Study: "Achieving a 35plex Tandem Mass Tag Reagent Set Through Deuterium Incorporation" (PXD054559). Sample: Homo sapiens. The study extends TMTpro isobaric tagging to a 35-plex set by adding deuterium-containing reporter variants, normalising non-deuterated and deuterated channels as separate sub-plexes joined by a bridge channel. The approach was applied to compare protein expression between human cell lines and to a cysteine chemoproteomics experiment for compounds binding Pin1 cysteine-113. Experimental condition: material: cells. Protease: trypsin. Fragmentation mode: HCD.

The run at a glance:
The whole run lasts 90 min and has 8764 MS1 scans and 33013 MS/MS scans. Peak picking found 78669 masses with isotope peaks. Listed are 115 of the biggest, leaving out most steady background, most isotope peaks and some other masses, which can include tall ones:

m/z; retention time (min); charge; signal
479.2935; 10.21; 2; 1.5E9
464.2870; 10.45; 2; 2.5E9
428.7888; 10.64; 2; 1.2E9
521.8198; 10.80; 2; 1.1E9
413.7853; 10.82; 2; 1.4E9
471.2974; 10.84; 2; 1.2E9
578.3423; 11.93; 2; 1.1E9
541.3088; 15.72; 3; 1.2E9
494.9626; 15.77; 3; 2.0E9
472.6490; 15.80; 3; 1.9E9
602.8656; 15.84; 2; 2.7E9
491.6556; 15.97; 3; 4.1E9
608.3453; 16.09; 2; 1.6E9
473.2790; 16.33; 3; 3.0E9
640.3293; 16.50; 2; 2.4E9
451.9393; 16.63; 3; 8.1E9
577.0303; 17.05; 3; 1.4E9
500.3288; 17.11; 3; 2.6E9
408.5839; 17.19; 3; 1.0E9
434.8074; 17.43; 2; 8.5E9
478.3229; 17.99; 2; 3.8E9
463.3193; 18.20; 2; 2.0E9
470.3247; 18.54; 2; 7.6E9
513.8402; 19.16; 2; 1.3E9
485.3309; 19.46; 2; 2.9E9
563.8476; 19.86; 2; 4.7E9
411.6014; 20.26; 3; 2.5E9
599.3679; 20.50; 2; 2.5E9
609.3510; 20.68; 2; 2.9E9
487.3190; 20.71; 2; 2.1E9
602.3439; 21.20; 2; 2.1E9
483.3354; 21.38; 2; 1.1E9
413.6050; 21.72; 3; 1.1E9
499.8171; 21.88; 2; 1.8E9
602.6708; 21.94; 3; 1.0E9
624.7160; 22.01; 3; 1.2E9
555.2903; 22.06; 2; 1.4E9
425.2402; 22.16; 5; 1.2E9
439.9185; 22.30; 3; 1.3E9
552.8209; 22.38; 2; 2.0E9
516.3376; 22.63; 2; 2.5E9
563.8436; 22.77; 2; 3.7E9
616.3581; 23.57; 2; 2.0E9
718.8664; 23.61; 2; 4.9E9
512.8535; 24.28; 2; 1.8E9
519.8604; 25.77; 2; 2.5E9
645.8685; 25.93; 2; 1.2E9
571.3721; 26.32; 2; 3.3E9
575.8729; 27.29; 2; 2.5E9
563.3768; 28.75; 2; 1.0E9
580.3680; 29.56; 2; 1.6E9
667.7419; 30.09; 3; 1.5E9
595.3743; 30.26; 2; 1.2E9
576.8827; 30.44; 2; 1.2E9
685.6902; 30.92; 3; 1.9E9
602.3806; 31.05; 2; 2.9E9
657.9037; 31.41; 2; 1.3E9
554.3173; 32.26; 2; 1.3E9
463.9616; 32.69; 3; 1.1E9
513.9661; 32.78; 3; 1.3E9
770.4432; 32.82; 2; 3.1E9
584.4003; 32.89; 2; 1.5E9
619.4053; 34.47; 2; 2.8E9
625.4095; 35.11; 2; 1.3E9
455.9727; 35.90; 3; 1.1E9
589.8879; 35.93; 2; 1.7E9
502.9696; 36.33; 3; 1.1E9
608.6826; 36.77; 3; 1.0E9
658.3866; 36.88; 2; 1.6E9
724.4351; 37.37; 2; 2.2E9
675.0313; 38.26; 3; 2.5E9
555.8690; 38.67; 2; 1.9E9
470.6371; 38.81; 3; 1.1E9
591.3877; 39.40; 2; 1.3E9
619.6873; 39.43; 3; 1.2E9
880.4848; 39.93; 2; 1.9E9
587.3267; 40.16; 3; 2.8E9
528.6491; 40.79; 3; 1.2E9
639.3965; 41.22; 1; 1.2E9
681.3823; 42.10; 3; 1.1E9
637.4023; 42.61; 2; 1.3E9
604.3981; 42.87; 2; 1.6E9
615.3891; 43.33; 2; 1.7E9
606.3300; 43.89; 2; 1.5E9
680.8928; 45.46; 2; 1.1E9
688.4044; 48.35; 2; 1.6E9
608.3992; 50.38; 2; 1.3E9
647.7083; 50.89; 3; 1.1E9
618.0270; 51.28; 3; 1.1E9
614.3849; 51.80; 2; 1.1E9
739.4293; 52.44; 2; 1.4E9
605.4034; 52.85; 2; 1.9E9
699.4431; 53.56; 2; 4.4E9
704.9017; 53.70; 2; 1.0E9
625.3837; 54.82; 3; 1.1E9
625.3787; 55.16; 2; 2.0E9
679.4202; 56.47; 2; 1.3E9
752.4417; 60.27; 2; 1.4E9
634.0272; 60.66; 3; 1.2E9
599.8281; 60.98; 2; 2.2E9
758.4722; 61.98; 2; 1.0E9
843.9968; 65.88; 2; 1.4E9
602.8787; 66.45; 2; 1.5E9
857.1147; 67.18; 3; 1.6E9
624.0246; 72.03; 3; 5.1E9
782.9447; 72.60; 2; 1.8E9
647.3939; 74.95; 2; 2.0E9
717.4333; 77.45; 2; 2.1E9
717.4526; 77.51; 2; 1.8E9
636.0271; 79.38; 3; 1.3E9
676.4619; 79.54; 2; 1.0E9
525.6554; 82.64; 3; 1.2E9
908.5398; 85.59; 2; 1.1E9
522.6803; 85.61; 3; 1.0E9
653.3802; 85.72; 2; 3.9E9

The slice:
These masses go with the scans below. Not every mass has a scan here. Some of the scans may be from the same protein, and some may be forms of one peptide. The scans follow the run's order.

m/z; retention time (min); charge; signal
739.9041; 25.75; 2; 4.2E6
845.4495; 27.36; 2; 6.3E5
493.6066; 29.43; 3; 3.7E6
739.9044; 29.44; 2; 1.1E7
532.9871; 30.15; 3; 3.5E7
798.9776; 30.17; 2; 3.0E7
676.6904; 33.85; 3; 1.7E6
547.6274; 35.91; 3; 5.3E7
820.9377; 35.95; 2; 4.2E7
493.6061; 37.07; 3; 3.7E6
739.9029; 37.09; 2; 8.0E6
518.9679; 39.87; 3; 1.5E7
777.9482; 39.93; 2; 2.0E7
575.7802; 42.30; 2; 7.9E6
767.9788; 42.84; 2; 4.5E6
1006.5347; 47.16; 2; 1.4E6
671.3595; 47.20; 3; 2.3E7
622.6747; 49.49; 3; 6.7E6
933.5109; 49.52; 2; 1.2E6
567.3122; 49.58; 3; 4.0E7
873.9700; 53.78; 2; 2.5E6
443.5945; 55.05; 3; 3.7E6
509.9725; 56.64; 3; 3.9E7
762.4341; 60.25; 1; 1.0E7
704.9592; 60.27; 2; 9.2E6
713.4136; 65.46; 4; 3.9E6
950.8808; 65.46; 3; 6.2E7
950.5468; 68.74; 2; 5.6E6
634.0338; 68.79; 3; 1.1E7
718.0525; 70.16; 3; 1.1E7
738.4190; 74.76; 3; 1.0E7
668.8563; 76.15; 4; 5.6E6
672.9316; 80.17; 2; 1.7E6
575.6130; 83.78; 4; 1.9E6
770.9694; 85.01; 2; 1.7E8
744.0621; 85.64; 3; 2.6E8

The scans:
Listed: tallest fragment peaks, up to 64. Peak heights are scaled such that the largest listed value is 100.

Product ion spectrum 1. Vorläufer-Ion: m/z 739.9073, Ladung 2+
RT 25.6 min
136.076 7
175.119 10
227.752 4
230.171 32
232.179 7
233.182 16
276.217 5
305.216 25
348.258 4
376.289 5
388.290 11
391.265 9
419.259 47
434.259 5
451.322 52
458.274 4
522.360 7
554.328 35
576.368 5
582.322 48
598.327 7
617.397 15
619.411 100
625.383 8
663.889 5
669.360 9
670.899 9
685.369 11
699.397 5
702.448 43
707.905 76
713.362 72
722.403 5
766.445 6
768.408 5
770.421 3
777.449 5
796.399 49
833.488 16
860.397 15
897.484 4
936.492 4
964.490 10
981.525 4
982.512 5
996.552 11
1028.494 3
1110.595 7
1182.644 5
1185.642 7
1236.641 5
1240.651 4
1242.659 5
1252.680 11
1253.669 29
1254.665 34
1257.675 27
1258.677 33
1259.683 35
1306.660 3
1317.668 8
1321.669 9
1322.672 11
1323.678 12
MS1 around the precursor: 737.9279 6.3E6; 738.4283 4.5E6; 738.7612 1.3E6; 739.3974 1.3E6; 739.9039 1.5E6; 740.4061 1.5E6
Matched peaks:
451.322,y1 +K(tmtpro)
522.360,y2 +A
619.411,y3 +P
766.445,y4 +M(ox)
897.484,y5 +M
419.259,b1 +(tmtpro)-N
582.322,b2 +Y
713.362,b3 +M
860.397,b4 +M(ox)
1028.494,b6 +PA
702.448,y4-CH4SO
833.488,y5-CH4SO
996.552,y6-CH4SO
796.399,b4-CH4SO
964.490,b6-CH4SO
391.265,a1
554.328,a2
685.369,a3
707.905,parent-CH4SO(2+)
136.076,imm. Y
305.216,whole tag
Possible sequences:
1. (tmtpro)-NYMM(ox)PAK(tmtpro) (99%)
From: Leucine--tRNA ligase, cytoplasmic (LARS1, Q9P2J5)

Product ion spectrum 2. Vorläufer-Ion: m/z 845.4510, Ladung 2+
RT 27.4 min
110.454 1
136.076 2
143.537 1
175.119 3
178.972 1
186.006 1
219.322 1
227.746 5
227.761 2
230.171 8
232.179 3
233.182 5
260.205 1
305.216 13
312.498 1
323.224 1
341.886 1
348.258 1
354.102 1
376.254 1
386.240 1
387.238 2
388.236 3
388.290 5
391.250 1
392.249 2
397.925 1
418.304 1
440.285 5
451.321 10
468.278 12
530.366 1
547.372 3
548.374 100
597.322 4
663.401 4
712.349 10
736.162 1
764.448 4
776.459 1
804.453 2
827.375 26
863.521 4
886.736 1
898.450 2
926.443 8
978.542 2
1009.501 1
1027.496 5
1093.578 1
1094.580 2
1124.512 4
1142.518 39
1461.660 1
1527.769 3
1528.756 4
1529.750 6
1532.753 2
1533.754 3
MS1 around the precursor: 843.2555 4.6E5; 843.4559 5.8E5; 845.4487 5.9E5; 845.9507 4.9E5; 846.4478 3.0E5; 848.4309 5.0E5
Matched peaks:
451.321,y1 +K(tmtpro)
548.374,y2 +P
663.401,y3 +D
764.448,y4 +T
863.521,y5 +V
978.542,y6 +D
1093.578,y7 +D
468.278,b1 +(tmtpro)-Y
597.322,b2 +E
712.349,b3 +D
827.375,b4 +D
926.443,b5 +V
1027.496,b6 +T
1142.518,b7 +D
530.366,y2-H2O
1124.512,b7-H2O
440.285,a1
898.450,a5
136.076,imm. Y
305.216,whole tag
1094.580,y7 13C
Possible sequences:
1. (tmtpro)-YEDDVTDPK(tmtpro) (90%)
From: Intermembrane lipid transfer protein VPS13C (VPS13C, Q709C8)

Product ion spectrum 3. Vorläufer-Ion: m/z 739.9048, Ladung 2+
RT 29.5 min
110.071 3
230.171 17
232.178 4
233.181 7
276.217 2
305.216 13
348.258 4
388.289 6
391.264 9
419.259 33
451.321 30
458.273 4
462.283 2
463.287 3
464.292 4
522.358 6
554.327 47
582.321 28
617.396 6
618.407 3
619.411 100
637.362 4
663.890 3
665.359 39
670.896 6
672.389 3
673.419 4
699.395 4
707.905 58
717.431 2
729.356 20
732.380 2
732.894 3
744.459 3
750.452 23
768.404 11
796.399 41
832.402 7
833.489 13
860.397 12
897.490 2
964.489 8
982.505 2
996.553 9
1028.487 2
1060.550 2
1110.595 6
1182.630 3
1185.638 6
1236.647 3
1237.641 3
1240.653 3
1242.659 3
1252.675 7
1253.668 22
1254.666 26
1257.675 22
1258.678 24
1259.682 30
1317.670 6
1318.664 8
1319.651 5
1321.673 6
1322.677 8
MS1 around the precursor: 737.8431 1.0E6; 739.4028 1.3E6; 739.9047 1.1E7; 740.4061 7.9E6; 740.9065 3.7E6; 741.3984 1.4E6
The same precursor as scan 1, but 4 min later. A modification may sit on another residue here, which would move the fragments between the two sites. The peaks in common include that scan's b1, b2, b4, b6, y1, y2, y3 and y5.
Matched peaks:
451.321,y1 +K(tmtpro)
522.358,y2 +A
619.411,y3 +P
750.452,y4 +M
897.490,y5 +M(ox)
1060.550,y6 +Y
419.259,b1 +(tmtpro)-N
582.321,b2 +Y
729.356,b3 +M(ox)
860.397,b4 +M
1028.487,b6 +PA
833.489,y5-CH4SO
996.553,y6-CH4SO
665.359,b3-CH4SO
796.399,b4-CH4SO
964.489,b6-CH4SO
391.264,a1
554.327,a2
832.402,a4
707.905,parent-CH4SO(2+)
305.216,whole tag
Possible sequences:
1. (tmtpro)-NYM(ox)MPAK(tmtpro) (99%)
From: Leucine--tRNA ligase, cytoplasmic (LARS1, Q9P2J5)

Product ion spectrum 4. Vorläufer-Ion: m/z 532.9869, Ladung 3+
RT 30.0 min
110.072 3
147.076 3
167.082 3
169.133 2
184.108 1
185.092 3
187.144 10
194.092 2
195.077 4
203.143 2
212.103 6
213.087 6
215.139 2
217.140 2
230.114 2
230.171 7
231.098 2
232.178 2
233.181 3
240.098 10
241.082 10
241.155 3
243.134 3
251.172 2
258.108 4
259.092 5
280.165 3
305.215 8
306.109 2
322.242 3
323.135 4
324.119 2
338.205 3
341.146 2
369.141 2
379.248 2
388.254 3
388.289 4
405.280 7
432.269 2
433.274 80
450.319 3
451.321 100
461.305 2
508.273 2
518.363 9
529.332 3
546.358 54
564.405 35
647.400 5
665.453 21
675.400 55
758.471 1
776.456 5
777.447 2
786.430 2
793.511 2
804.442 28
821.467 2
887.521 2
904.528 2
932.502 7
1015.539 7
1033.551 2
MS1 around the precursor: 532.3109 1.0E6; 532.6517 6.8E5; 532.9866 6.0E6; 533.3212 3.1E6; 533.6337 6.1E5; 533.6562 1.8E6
Matched peaks:
451.321,y1 +K(tmtpro)
564.405,y2 +I
665.453,y3 +T
793.511,y4 +Q
433.274,b1 +(tmtpro)-Q
546.358,b2 +I
675.400,b3 +E
804.442,b4 +E
932.502,b5 +Q
1033.551,b6 +T
388.254,y4-H2O(2+)
529.332,b2-NH3
786.430,b4-H2O
1015.539,b6-H2O
405.280,a1
518.363,a2
647.400,a3
187.144,int. TI-CO
212.103,int. QT-H2O
215.139,int. TI
230.114,int. QT
231.098,int. EE-CO
240.098,int. EQ-H2O
241.082,int. EE-H2O
243.134,int. IE
258.108,int. EQ
259.092,int. EE
305.215,whole tag
Possible sequences:
1. (tmtpro)-QIEEQTIK(tmtpro) (99%)
From: Radixin (RDX, P35241)

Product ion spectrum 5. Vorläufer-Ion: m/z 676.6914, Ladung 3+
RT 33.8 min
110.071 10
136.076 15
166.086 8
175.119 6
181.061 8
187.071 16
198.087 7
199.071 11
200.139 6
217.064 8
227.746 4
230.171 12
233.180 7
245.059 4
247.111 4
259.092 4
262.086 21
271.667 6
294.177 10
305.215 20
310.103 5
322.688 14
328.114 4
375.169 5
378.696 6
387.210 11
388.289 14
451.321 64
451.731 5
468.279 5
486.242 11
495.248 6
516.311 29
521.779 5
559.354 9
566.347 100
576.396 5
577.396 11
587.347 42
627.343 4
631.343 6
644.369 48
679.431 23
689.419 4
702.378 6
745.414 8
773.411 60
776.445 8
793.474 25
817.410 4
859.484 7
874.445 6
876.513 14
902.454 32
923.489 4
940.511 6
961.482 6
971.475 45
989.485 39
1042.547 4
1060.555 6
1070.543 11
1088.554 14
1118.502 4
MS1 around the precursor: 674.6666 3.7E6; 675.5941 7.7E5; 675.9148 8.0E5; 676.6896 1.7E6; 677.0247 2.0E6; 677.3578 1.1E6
Matched peaks:
451.321,y1 +K(tmtpro)
566.347,y2 +D
679.431,y3 +L
793.474,y4 +N
940.511,y5 +M(ox)
516.311,b2 +(tmtpro)-PN
587.347,b3 +A
644.369,b4 +G
773.411,b5 +E
902.454,b6 +E
989.485,b7 +S
1088.554,b8 +V
776.445,y4-NH3
876.513,y5-CH4SO
923.489,y5-NH3
627.343,b4-NH3
971.475,b7-H2O
1070.543,b8-H2O
559.354,a3
745.414,a5
1060.555,a8
187.071,int. GE
247.111,int. VM(ox)
259.092,int. EE
262.086,int. M(ox)N
375.169,int. M(ox)NL
305.215,whole tag
Possible sequences:
1. (tmtpro)-PNAGEESVM(ox)NLDK(tmtpro) (99%)
From: Succinate dehydrogenase [ubiquinone] flavoprotein subunit, mitochondrial (SDHA, P31040)

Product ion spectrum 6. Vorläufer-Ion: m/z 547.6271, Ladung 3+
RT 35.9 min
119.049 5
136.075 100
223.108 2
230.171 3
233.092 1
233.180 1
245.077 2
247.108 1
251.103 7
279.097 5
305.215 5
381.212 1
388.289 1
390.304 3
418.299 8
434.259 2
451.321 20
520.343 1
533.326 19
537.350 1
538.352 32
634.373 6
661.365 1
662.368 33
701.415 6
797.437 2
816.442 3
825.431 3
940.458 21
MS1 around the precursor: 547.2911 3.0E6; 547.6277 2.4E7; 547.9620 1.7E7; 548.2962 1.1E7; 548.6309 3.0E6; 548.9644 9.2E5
Matched peaks:
451.321,y1 +K(tmtpro)
538.352,y2 +S
701.415,y3 +Y
816.442,y4 +D
418.299,b1 +(tmtpro)-I
533.326,b2 +D
662.368,b3 +E
825.431,b4 +Y
940.458,b5 +D
520.343,y2-H2O
390.304,a1
634.373,a3
797.437,a4
223.108,int. YS-CO
233.092,int. YS-H2O
245.077,int. DE
251.103,int. YS
279.097,int. YD
136.075,imm. Y
305.215,whole tag
Possible sequences:
1. (tmtpro)-IDEYDYSK(tmtpro) (99%)
From: Succinate dehydrogenase [ubiquinone] flavoprotein subunit, mitochondrial (SDHA, P31040)

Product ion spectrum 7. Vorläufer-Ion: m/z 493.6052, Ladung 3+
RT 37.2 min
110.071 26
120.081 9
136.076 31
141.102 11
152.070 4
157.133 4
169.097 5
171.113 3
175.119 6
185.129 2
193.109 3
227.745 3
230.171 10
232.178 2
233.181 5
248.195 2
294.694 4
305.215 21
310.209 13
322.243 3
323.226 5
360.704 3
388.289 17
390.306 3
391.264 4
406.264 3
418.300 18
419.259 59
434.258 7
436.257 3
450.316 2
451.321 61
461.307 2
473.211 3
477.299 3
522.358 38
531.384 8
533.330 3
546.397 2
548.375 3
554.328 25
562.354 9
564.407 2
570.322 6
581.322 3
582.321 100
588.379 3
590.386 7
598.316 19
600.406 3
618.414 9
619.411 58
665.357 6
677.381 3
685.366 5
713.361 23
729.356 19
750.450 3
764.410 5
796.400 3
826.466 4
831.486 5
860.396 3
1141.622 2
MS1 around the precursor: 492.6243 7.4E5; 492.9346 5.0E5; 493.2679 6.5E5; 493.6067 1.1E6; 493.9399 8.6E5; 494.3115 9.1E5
The same neutral mass as scan 3, in a different charge state, but 8 min later. The peaks in common include scan 3's b1, b2, b3, b4, y1, y2, y3 and y4.
Matched peaks:
451.321,y1 +K(tmtpro)
522.358,y2 +A
619.411,y3 +P
310.209,y3(2+)
750.450,y4 +M
419.259,b1 +(tmtpro)-N
582.321,b2 +Y
729.356,b3 +M(ox)
860.396,b4 +M
665.357,b3-CH4SO
796.400,b4-CH4SO
391.264,a1
554.328,a2
141.102,int. PA-CO
169.097,int. PA
136.076,imm. Y
305.215,whole tag
Possible sequences:
1. (tmtpro)-NYM(ox)MPAK(tmtpro) (90%)
2. (tmtpro)-NYMM(ox)PAK(tmtpro) (10%)
Localization is not certain.
From: Leucine--tRNA ligase, cytoplasmic (LARS1, Q9P2J5)

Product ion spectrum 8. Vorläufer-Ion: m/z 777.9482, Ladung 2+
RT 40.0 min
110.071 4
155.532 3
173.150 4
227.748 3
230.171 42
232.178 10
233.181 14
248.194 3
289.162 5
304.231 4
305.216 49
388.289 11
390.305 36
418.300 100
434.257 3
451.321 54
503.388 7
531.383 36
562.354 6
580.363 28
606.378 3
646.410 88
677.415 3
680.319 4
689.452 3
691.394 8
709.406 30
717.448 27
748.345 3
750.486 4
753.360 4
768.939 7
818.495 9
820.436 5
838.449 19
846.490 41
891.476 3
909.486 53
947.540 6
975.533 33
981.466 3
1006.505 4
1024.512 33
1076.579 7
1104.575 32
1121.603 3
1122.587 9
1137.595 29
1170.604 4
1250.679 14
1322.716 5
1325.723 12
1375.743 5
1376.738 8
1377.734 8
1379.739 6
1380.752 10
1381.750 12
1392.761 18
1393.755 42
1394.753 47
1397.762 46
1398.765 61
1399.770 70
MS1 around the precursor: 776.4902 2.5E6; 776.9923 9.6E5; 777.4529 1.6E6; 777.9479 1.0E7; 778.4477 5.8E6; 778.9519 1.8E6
Matched peaks:
451.321,y1 +K(tmtpro)
580.363,y2 +E
709.406,y3 +E
838.449,y4 +E
909.486,y5 +A
1024.512,y6 +D
1137.595,y7 +I
418.300,b1 +(tmtpro)-L
531.383,b2 +I
646.410,b3 +D
717.448,b4 +A
846.490,b5 +E
975.533,b6 +E
1104.575,b7 +E
562.354,y2-H2O
691.394,y3-H2O
820.436,y4-H2O
891.476,y5-H2O
1006.505,y6-H2O
390.305,a1
503.388,a2
689.452,a4
818.495,a5
947.540,a6
1076.579,a7
768.939,parent-H2O(2+)
305.216,whole tag
Possible sequences:
1. (tmtpro)-LIDAEEEK(tmtpro) (99%)
From: Rab GTPase-activating protein 1 (RABGAP1, Q9Y3P9)

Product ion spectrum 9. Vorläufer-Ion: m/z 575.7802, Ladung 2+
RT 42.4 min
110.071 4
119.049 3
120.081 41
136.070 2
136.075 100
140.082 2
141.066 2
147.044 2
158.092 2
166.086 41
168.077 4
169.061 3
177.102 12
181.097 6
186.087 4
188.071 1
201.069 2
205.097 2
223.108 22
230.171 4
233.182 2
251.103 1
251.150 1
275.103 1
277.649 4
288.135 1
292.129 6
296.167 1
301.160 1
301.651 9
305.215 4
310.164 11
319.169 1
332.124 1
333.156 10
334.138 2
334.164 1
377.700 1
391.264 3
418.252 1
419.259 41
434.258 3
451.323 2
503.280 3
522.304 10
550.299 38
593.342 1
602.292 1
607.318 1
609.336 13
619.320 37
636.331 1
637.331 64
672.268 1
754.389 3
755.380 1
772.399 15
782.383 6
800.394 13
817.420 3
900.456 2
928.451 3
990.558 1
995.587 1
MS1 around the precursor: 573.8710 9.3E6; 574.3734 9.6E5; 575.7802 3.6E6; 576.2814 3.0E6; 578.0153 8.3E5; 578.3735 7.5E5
Matched peaks:
166.086,y1 +F
223.108,y2 +G
419.259,b1 +(tmtpro)-N
550.299,b2 +M
637.331,b3 +S
800.394,b4 +Y
928.451,b5 +Q
205.097,y2-H2O
333.156,y3-H2O
334.138,y3-NH3
619.320,b3-H2O
782.383,b4-H2O
391.264,a1
522.304,a2
609.336,a3
772.399,a4
900.456,a5
158.092,int. QG-CO
186.087,int. QG
251.103,int. SY
292.129,int. YQ
120.081,imm. F
136.075,imm. Y
305.215,whole tag
Possible sequences:
1. (tmtpro)-NMSYQGF (98%)
From: Leucine--tRNA ligase, cytoplasmic (LARS1, Q9P2J5)

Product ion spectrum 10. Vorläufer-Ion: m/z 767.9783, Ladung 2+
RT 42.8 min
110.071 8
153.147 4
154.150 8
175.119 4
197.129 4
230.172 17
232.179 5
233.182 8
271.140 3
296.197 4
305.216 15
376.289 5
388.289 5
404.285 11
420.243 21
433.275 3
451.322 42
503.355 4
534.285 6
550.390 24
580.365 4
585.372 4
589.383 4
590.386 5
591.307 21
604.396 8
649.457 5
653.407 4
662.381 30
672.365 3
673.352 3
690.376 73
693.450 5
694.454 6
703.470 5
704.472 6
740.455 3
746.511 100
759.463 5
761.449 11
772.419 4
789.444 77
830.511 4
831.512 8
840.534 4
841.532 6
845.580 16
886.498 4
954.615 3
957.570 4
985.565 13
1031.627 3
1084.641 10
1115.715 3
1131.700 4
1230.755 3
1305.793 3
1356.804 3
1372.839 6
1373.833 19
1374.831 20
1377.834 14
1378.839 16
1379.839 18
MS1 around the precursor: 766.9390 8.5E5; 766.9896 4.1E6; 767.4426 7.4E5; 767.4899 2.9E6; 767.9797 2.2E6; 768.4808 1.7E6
Matched peaks:
451.322,y1 +K(tmtpro)
550.390,y2 +V
649.457,y3 +V
746.511,y4 +P
845.580,y5 +V
1115.715,y8 +NGV
420.243,b1 +(tmtpro)-D
534.285,b2 +N
591.307,b3 +G
690.376,b4 +V
789.444,b5 +V
886.498,b6 +P
985.565,b7 +V
1084.641,b8 +V
672.365,b4-H2O
673.352,b4-NH3
772.419,b5-NH3
662.381,a4
761.449,a5
957.570,a7
759.463,parent-NH3(2+)
197.129,int. VP
271.140,int. NGV
296.197,int. VVP
305.216,whole tag
Possible sequences:
1. (tmtpro)-DNGVVPVVK(tmtpro) (99%)
From: Leucine--tRNA ligase, cytoplasmic (LARS1, Q9P2J5)

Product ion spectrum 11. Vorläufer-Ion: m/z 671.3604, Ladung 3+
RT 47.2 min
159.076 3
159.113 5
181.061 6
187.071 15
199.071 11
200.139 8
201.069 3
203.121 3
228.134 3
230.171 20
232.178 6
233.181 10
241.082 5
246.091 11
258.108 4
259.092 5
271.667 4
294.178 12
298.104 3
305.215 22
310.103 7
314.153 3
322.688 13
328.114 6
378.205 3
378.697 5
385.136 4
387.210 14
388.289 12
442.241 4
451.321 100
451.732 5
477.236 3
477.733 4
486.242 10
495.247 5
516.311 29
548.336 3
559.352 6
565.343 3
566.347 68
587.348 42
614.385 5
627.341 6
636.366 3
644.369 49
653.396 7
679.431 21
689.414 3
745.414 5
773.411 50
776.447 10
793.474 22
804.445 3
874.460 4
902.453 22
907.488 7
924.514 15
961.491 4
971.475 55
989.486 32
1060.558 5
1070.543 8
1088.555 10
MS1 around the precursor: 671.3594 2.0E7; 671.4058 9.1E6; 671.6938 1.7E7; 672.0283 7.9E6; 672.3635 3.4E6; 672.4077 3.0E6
Against scan 5, this peptide measures about 15.99 Da lighter. Shared peaks include that scan's b5, b6, b7, b8, y1, y2, y3 and y4. Moved by the same mass: scan 5's y5 to 924.514.
Matched peaks:
451.321,y1 +K(tmtpro)
566.347,y2 +D
679.431,y3 +L
793.474,y4 +N
924.514,y5 +M
516.311,b2 +(tmtpro)-PN
587.348,b3 +A
644.369,b4 +G
773.411,b5 +E
902.453,b6 +E
989.486,b7 +S
1088.555,b8 +V
548.336,y2-H2O
776.447,y4-NH3
907.488,y5-NH3
627.341,b4-NH3
971.475,b7-H2O
1070.543,b8-H2O
559.352,a3
745.414,a5
874.460,a6
961.491,a7
1060.558,a8
159.076,int. GE-CO
187.071,int. GE
200.139,int. NL-CO
228.134,int. NL
241.082,int. EE-H2O
246.091,int. MN
258.108,int. AGE
259.092,int. EE
305.215,whole tag
Possible sequences:
1. (tmtpro)-PNAGEESVMNLDK(tmtpro) (99%)
From: Succinate dehydrogenase [ubiquinone] flavoprotein subunit, mitochondrial (SDHA, P31040)

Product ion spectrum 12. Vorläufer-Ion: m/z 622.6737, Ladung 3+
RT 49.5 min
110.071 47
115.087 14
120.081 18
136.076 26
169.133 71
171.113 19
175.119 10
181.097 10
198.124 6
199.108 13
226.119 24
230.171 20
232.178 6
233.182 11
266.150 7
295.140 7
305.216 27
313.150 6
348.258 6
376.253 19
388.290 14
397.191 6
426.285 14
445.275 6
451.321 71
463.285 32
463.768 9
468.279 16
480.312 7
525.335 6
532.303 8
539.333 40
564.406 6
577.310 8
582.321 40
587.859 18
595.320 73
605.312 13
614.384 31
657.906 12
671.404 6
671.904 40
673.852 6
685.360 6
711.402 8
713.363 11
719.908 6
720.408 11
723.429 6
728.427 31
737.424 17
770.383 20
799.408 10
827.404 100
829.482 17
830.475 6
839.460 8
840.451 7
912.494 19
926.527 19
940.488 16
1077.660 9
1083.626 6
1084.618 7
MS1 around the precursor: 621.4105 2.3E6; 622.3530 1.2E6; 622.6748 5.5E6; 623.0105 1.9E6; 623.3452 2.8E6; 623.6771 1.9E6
Matched peaks:
451.321,y1 +K(tmtpro)
614.384,y2 +Y
728.427,y3 +N
829.482,y4 +T
926.527,y5 +P
463.768,y5(2+)
468.279,b1 +(tmtpro)-Y
582.321,b2 +N
713.363,b3 +M
770.383,b4 +G
827.404,b5 +G
940.488,b6 +I
711.402,y3-NH3
685.360,a3
799.408,a5
912.494,a6
295.140,int. PTN-H2O
313.150,int. PTN
136.076,imm. Y
305.216,whole tag
Possible sequences:
1. (tmtpro)-YNMGGIPTNYK(tmtpro) (99%)
From: Succinate dehydrogenase [ubiquinone] flavoprotein subunit, mitochondrial (SDHA, P31040)

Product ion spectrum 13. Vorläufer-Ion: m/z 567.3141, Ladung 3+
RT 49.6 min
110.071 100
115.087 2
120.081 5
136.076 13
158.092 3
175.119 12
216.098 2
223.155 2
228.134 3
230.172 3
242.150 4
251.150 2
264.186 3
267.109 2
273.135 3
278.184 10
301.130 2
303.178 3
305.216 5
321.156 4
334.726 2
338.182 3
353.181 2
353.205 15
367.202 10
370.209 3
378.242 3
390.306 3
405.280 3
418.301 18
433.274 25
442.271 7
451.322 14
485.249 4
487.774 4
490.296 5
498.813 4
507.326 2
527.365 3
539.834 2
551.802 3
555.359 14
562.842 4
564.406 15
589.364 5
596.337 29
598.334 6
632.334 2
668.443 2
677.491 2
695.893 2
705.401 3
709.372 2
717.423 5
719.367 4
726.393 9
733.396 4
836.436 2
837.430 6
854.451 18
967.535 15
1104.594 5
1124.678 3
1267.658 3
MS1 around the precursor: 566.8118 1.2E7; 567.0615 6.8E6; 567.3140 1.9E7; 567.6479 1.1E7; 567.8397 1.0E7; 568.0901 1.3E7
Matched peaks:
175.119,y1 +R
338.182,y2 +Y
485.249,y3 +F
598.334,y4 +L
726.393,y5 +Q
854.451,y6 +Q
967.535,y7 +L
1104.594,y8 +H
1267.658,y9 +Y
433.274,b1 +(tmtpro)-Q
596.337,b2 +Y
733.396,b3 +H
367.202,b3(2+)
487.774,b5(2+) +LQ
551.802,b6(2+) +Q
158.092,y1-NH3
321.156,y2-NH3
709.372,y5-NH3
837.430,y6-NH3
405.280,a1
705.401,a3
223.155,int. HL-CO
242.150,int. LQ
251.150,int. HL
273.135,int. YH-CO
301.130,int. YH
370.209,int. LQQ
110.071,imm. H
120.081,imm. F
136.076,imm. Y
305.216,whole tag
Possible sequences:
1. (tmtpro)-QYHLQQLFYR (99%)
From: Zinc transporter ZIP6 (SLC39A6, Q13433)

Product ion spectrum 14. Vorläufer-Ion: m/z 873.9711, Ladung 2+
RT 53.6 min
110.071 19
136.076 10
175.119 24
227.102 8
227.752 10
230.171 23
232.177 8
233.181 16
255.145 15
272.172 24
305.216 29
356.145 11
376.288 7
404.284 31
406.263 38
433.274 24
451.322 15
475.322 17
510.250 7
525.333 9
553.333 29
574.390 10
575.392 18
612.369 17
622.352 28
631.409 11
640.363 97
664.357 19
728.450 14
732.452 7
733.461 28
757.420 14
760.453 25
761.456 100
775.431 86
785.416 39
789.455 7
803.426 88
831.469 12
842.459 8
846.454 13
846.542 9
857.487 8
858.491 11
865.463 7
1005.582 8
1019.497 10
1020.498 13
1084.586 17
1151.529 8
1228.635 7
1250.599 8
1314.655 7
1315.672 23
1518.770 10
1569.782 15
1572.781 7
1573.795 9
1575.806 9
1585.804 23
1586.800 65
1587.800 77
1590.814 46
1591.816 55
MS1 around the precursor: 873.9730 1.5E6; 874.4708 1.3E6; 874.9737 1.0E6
Matched peaks:
175.119,y1 +R
272.172,y2 +P
728.450,y6
857.487,y7 +E
433.274,b1 +(tmtpro)-Q
664.357,b4 +SGS
1019.497,b7 +PEE
255.145,y2-NH3
865.463,parent-NH3(2+)
305.216,whole tag
Possible sequences:
1. (tmtpro)-QSGSPEEMVLLPR (90%)
From: Intermembrane lipid transfer protein VPS13C (VPS13C, Q709C8)

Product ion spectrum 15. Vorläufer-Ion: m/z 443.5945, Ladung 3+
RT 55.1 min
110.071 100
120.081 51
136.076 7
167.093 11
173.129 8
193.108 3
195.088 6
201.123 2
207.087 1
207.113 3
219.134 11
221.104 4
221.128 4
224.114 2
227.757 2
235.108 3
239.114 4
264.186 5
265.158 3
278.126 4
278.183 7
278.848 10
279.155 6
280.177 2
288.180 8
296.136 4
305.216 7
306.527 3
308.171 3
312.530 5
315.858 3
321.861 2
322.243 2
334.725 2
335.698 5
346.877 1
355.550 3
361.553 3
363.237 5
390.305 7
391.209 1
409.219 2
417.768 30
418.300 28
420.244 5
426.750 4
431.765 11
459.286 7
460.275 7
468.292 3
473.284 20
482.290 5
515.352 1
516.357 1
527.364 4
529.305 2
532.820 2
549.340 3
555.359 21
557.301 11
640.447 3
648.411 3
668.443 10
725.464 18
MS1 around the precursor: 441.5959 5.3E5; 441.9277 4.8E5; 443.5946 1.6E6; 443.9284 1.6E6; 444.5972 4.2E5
Matched peaks:
219.134,y2 +SL
418.300,b1 +(tmtpro)-L
555.359,b2 +H
278.183,b2(2+)
668.443,b3 +L
334.725,b3(2+)
725.464,b4 +G
363.237,b4(2+)
431.765,b5(2+) +H
482.290,b6(2+) +T
201.123,y2-H2O
473.284,b6-H2O(2+)
390.305,a1
527.364,a2
640.447,a3
167.093,int. GH-CO
195.088,int. GH
207.113,int. FS-CO
221.104,int. HT-H2O
235.108,int. FS
239.114,int. HT
278.126,int. GHT-H2O
296.136,int. GHT
308.171,int. HLG
409.219,int. LGHT
110.071,imm. H
120.081,imm. F
305.216,whole tag
Possible sequences:
1. (tmtpro)-LHLGHTFSL (98%)
From: Leucine--tRNA ligase, cytoplasmic (LARS1, Q9P2J5)

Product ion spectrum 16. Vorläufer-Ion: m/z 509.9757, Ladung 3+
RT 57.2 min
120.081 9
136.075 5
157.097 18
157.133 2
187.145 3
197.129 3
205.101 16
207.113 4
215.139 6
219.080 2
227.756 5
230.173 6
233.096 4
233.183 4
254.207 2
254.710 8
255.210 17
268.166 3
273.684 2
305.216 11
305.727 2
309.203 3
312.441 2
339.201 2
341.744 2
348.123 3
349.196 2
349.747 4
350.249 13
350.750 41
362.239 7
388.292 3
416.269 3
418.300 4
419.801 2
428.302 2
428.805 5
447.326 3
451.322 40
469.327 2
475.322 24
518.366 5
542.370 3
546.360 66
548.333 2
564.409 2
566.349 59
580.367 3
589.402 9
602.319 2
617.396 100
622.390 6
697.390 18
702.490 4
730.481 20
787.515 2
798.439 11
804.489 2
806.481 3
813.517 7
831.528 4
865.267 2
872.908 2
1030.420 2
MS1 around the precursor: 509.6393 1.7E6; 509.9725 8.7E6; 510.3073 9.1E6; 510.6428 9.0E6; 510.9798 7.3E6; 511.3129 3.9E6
Matched peaks:
451.322,y1 +K(tmtpro)
566.349,y2 +D
697.390,y3 +M
349.196,y3(2+)
798.439,y4 +T
362.239,b1 +(tmtpro)-G
475.322,b2 +L
546.360,b3 +A
617.396,b4 +A
730.481,b5 +I
831.528,b6 +T
548.333,y2-H2O
813.517,b6-H2O
447.326,a2
518.366,a3
589.402,a4
702.490,a5
187.145,int. IT-CO
197.129,int. IT-H2O
205.101,int. TM-CO
215.139,int. IT
233.096,int. TM
348.123,int. TMD
305.216,whole tag
Possible sequences:
1. (tmtpro)-GLAAITMDK(tmtpro) (99%)
From: Intermembrane lipid transfer protein VPS13C (VPS13C, Q709C8)

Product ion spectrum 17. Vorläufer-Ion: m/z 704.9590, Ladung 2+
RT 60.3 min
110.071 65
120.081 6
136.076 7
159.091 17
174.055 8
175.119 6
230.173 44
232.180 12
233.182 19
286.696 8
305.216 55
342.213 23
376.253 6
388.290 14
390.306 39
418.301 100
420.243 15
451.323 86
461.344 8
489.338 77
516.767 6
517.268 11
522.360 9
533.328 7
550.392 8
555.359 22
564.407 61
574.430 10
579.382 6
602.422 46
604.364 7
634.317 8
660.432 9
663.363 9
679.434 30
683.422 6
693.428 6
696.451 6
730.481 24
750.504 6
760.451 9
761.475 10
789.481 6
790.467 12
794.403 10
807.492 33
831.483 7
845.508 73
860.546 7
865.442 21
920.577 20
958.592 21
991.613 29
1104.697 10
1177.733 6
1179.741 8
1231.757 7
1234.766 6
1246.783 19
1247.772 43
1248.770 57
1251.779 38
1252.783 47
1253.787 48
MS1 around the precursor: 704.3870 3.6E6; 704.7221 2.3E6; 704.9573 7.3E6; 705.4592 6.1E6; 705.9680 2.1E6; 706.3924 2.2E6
Matched peaks:
451.323,y1 +K(tmtpro)
564.407,y2 +L
679.434,y3 +D
807.492,y4 +Q
920.577,y5 +I
991.613,y6 +A
418.301,b1 +(tmtpro)-L
489.338,b2 +A
602.422,b3 +I
730.481,b4 +Q
845.508,b5 +D
958.592,b6 +L
789.481,y4-H2O
790.467,y4-NH3
390.306,a1
461.344,a2
574.430,a3
696.451,parent-NH3(2+)
305.216,whole tag
Possible sequences:
1. (tmtpro)-LAIQDLK(tmtpro) (99%)
From: Leucine--tRNA ligase, cytoplasmic (LARS1, Q9P2J5) (or a close relative)
Probable second peptide in the scan: (tmtpro)-LIETVVK(tmtpro) [z=2] - y2 550.392, b3 660.432, y4 750.504, b4 761.475, b5 860.546

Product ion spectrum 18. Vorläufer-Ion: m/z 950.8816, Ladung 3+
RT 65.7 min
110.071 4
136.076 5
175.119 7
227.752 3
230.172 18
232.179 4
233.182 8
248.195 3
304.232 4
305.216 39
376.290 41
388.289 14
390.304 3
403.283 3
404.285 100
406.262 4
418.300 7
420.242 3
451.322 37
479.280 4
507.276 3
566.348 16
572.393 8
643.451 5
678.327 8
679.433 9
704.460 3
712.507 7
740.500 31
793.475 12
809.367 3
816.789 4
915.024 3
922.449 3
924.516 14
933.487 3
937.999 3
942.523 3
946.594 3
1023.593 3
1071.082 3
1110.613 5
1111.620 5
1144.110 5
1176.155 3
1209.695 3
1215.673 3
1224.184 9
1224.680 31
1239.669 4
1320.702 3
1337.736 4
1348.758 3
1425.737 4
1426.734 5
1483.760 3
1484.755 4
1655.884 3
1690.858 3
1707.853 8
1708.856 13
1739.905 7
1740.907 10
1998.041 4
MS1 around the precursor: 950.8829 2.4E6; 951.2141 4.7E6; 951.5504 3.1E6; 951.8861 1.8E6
Against scan 11, this peptide measures about 838.56 Da heavier. Recurring here: scan 11's y1, y2, y3, y4 and y5.
Matched peaks:
451.322,y1 +K(tmtpro)
566.348,y2 +D
679.433,y3 +L
793.475,y4 +N
924.516,y5 +M
1023.593,y6 +V
1110.613,y7 +S
1239.669,y8 +E
1425.737,y10 +GE
1707.853,y13 +PNA
1224.184,y17(2+)
404.285,b1 +(tmtpro)-V
572.393,b5(2+)
1215.673,y17-NH3(2+)
704.460,b8-H2O(2+)
376.290,a1
643.451,int. PIK(tmtpro)
740.500,int. PPIK(tmtpro)
305.216,whole tag
1111.620,y7 13C
1426.734,y10 13C
1708.856,y13 13C
Possible sequences:
1. (tmtpro)-VPPIK(tmtpro)PNAGEESVMNLDK(tmtpro) (99%)
From: Succinate dehydrogenase [ubiquinone] flavoprotein subunit, mitochondrial (SDHA, P31040)

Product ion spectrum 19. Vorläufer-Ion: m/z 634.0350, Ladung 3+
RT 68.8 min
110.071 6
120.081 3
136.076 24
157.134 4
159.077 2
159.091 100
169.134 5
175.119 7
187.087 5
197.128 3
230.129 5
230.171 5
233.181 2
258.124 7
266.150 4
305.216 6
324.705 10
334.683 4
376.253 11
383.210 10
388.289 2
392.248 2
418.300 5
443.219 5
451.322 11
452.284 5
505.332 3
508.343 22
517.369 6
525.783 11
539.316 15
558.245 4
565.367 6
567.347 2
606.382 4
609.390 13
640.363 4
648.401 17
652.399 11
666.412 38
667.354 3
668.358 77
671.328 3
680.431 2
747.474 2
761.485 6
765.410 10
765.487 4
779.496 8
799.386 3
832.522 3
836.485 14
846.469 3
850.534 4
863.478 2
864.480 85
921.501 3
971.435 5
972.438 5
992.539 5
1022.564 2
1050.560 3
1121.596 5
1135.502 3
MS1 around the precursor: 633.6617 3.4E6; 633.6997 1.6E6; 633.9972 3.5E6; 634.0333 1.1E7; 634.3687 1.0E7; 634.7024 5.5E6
Matched peaks:
451.322,y1 +K(tmtpro)
508.343,y2 +G
609.390,y3 +T
666.412,y4 +G
779.496,y5 +I
850.534,y6 +A
376.253,b1 +(tmtpro)-A
539.316,b2 +Y
668.358,b3 +E
765.410,b4 +P
864.480,b5 +V
1050.560,b6 +W
1121.596,b7 +A
648.401,y4-H2O
324.705,y4-H2O(2+)
761.485,y5-H2O
832.522,y6-H2O
846.469,b5-H2O
640.363,a3
836.485,a5
1022.564,a6
159.077,int. GT
169.134,int. PV-CO
197.128,int. PV
230.129,int. WA-CO
258.124,int. WA
383.210,int. PVW
136.076,imm. Y
159.091,imm. W
305.216,whole tag
Possible sequences:
1. (tmtpro)-AYEPVWAIGTGK(tmtpro) (99%)
From: Triosephosphate isomerase (TPI1, P60174)

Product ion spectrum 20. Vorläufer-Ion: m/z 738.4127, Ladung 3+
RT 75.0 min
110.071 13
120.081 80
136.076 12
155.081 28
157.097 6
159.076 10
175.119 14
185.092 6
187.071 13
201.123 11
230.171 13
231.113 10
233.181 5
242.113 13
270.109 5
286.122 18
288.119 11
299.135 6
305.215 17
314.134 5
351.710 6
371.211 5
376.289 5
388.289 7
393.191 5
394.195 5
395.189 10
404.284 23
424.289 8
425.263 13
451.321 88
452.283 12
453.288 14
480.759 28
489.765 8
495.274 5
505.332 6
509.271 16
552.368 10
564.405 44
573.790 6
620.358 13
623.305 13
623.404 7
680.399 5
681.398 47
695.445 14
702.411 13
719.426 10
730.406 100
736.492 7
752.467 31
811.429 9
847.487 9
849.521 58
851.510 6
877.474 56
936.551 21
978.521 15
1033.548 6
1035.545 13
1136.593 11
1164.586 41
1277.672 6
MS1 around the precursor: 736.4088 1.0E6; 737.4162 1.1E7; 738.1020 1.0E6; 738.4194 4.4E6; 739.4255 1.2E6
Matched peaks:
451.321,y1 +K(tmtpro)
564.405,y2 +I
695.445,y3 +M
752.467,y4 +G
849.521,y5 +P
425.263,y5(2+)
936.551,y6 +S
404.284,b1 +(tmtpro)-V
505.332,b2 +T
730.406,b5 +N(-nh3)GA
877.474,b6 +F
978.521,b7 +T
1035.545,b8 +G
1164.586,b9 +E
1277.672,b10 +I
376.289,a1
702.411,a5
1136.593,a9
155.081,int. PG
157.097,int. SP-CO
159.076,int. TG
185.092,int. SP
187.071,int. GE
201.123,int. IS
242.113,int. SPG
270.109,int. TGE-H2O
286.122,int. PGM
288.119,int. TGE
120.081,imm. F
305.215,whole tag
Possible sequences:
1. (tmtpro)-VTN(-nh3)GAFTGEISPGMIK(tmtpro) (70%)
2. none of these (30%)
From: Triosephosphate isomerase (TPI1, P60174), if the peptide is right

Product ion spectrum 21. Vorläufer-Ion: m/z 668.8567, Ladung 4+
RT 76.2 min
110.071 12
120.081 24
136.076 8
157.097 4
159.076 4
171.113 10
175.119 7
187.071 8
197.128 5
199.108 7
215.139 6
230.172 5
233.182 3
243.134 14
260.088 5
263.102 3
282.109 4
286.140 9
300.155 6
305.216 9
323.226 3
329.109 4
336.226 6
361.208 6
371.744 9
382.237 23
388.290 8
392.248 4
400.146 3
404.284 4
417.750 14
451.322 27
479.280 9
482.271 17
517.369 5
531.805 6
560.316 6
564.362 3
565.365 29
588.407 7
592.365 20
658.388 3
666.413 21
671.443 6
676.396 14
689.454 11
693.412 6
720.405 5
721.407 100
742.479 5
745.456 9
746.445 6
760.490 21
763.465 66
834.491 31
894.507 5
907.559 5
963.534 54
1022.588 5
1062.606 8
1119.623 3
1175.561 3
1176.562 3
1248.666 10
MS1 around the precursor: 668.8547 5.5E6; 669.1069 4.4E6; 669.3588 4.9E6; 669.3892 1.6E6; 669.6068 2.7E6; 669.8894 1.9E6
Matched peaks:
451.322,y1 +K(tmtpro)
565.365,y2 +N
666.413,y3 +T
763.465,y4 +P
382.237,y4(2+)
894.507,y5 +M
392.248,b1 +(tmtpro)-S
479.280,b2 +S
592.365,b3 +L
721.407,b4 +E
834.491,b5 +L
963.534,b6 +E
1062.606,b7 +V
1119.623,b8 +G
1248.666,b9 +E
745.456,y4-H2O
746.445,y4-NH3
482.271,y6-H2O(2+)
693.412,a4
157.097,int. VG
159.076,int. AS
171.113,int. PT-CO
187.071,int. GE
199.108,int. PT
215.139,int. LE-CO
243.134,int. LE
260.088,int. SDG
286.140,int. EVG
300.155,int. GEI
305.216,whole tag
Possible sequences:
1. (tmtpro)-SSLELEVGEIASDGSMPTNK(tmtpro) (99%)
From: Intermembrane lipid transfer protein VPS13C (VPS13C, Q709C8)

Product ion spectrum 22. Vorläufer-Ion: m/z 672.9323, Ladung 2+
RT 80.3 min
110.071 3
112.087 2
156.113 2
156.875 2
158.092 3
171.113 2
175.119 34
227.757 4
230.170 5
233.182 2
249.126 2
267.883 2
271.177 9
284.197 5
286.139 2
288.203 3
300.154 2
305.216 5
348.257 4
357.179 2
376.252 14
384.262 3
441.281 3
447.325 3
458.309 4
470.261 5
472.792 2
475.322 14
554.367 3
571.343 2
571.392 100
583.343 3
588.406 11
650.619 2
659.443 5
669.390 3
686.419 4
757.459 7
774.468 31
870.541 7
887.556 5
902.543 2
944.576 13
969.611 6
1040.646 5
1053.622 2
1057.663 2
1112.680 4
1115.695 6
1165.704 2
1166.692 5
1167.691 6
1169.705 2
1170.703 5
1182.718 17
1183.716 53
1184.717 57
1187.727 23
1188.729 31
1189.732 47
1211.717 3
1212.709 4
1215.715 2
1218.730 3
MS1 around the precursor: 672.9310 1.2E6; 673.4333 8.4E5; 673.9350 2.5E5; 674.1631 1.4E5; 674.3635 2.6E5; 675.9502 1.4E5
Matched peaks:
175.119,y1 +R
288.203,y2 +I
458.309,y4 +GL
571.392,y5 +L
686.419,y6 +D
757.459,y7 +A
870.541,y8 +I
969.611,y9 +V
376.252,b1 +(tmtpro)-A
475.322,b2 +V
588.406,b3 +I
659.443,b4 +A
774.468,b5 +D
887.556,b6 +L
944.576,b7 +G
1057.663,b8 +L
158.092,y1-NH3
271.177,y2-NH3
384.262,y3-NH3
441.281,y4-NH3
554.367,y5-NH3
669.390,y6-NH3
348.257,a1
447.325,a2
171.113,int. LG
284.197,int. VIA
286.139,int. DLG
300.154,int. IAD
357.179,int. ADLG
112.087,imm. R-NH3
305.216,whole tag
Possible sequences:
1. (tmtpro)-AVIADLGLIR (99%)
From: Intermembrane lipid transfer protein VPS13C (VPS13C, Q709C8)

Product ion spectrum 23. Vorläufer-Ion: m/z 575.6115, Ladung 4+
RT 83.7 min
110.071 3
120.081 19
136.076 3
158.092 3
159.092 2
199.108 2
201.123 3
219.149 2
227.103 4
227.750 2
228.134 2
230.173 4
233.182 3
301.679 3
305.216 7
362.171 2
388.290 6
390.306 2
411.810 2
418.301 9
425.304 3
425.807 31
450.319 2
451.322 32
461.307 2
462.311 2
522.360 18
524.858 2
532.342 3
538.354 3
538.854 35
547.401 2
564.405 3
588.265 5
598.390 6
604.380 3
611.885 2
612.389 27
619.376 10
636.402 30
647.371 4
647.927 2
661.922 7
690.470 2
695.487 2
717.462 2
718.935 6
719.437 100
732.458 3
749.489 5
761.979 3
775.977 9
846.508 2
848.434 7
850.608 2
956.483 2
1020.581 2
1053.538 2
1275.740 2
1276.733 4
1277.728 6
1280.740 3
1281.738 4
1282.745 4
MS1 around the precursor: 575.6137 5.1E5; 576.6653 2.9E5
Matched peaks:
451.322,y1 +K(tmtpro)
522.360,y2 +A
636.402,y3 +N
749.489,y4 +I
418.301,b1 +(tmtpro)-L
850.608,b2 +K(tmtpro)
425.807,b2(2+)
538.854,b4(2+) +PE
612.389,b5(2+) +F
661.922,b6(2+) +V
719.437,b7(2+) +D
775.977,b8(2+) +I
619.376,y3-NH3
732.458,y4-NH3
390.306,a1
199.108,int. PE-CO
227.103,int. PE
228.134,int. IN
362.171,int. FVD
588.265,int. PEFVD
120.081,imm. F
305.216,whole tag
Possible sequences:
1. (tmtpro)-LK(tmtpro)PEFVDIINAK(tmtpro) (99%)
From: Triosephosphate isomerase (TPI1, P60174)

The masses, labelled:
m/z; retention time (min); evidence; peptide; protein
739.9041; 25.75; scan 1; (tmtpro)-NYMM(ox)PAK(tmtpro); LARS1
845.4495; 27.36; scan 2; (tmtpro)-YEDDVTDPK(tmtpro); VPS13C
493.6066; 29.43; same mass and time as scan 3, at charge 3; (tmtpro)-NYM(ox)MPAK(tmtpro); LARS1
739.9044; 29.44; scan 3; (tmtpro)-NYM(ox)MPAK(tmtpro); LARS1
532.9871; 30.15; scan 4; (tmtpro)-QIEEQTIK(tmtpro); RDX
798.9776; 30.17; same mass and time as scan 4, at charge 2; (tmtpro)-QIEEQTIK(tmtpro); RDX
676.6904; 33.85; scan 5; (tmtpro)-PNAGEESVM(ox)NLDK(tmtpro); SDHA
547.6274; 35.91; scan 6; (tmtpro)-IDEYDYSK(tmtpro); SDHA
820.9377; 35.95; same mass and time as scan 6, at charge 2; (tmtpro)-IDEYDYSK(tmtpro); SDHA
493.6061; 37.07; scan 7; (tmtpro)-NYM(ox)MPAK(tmtpro) (site uncertain); LARS1
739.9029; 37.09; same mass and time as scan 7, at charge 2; (tmtpro)-NYM(ox)MPAK(tmtpro) (site uncertain); LARS1
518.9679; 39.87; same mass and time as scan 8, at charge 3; (tmtpro)-LIDAEEEK(tmtpro); RABGAP1
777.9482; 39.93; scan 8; (tmtpro)-LIDAEEEK(tmtpro); RABGAP1
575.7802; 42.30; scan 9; (tmtpro)-NMSYQGF; LARS1
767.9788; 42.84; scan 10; (tmtpro)-DNGVVPVVK(tmtpro); LARS1
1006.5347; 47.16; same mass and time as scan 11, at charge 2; (tmtpro)-PNAGEESVMNLDK(tmtpro); SDHA
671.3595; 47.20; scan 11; (tmtpro)-PNAGEESVMNLDK(tmtpro); SDHA
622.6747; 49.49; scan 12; (tmtpro)-YNMGGIPTNYK(tmtpro); SDHA
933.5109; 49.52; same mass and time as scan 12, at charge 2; (tmtpro)-YNMGGIPTNYK(tmtpro); SDHA
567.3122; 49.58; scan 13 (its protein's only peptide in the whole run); (tmtpro)-QYHLQQLFYR; SLC39A6 (rests on one peptide)
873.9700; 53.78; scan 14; (tmtpro)-QSGSPEEMVLLPR; VPS13C
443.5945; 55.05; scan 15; (tmtpro)-LHLGHTFSL; LARS1
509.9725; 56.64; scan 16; (tmtpro)-GLAAITMDK(tmtpro); VPS13C
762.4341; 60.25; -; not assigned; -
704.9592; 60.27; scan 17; (tmtpro)-LAIQDLK(tmtpro); LARS1 (or a close relative)
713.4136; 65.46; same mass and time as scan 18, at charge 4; (tmtpro)-VPPIK(tmtpro)PNAGEESVMNLDK(tmtpro); SDHA
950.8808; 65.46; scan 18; (tmtpro)-VPPIK(tmtpro)PNAGEESVMNLDK(tmtpro); SDHA
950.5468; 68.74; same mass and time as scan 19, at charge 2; (tmtpro)-AYEPVWAIGTGK(tmtpro); TPI1
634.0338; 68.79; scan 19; (tmtpro)-AYEPVWAIGTGK(tmtpro); TPI1
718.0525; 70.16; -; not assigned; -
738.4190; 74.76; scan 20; (tmtpro)-VTN(-nh3)GAFTGEISPGMIK(tmtpro) (uncertain); TPI1, if the peptide is right
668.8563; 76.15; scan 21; (tmtpro)-SSLELEVGEIASDGSMPTNK(tmtpro); VPS13C
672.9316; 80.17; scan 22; (tmtpro)-AVIADLGLIR; VPS13C
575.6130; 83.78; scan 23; (tmtpro)-LK(tmtpro)PEFVDIINAK(tmtpro); TPI1
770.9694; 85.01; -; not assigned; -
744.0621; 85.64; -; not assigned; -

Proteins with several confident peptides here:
- Scans 1, 3, 7, 9, 10, 15 and 17: 5 peptides of Leucine--tRNA ligase, cytoplasmic (LARS1, Q9P2J5). These scans cover residues 59-67, 187-193, 333-339, 342-350 and 915-921 of its 1176 residues. 1 of the peptides could also come from a close relative.
- Scans 2, 14, 16, 21 and 22: 5 peptides of Intermembrane lipid transfer protein VPS13C (VPS13C, Q709C8). These scans cover residues 205-213, 1776-1785, 2878-2897, 2992-3004 and 3488-3496 of its 3753 residues.
- Scans 5, 6, 11, 12 and 18: 4 peptides of Succinate dehydrogenase [ubiquinone] flavoprotein subunit, mitochondrial (SDHA, P31040). These scans cover residues 408-418, 481-498 and 601-608 of its 664 residues.
- Scans 19 and 23: 2 peptides of Triosephosphate isomerase (TPI1, P60174). These scans cover residues 164-175 and 237-248 of its 249 residues. Scan 20 may belong here too.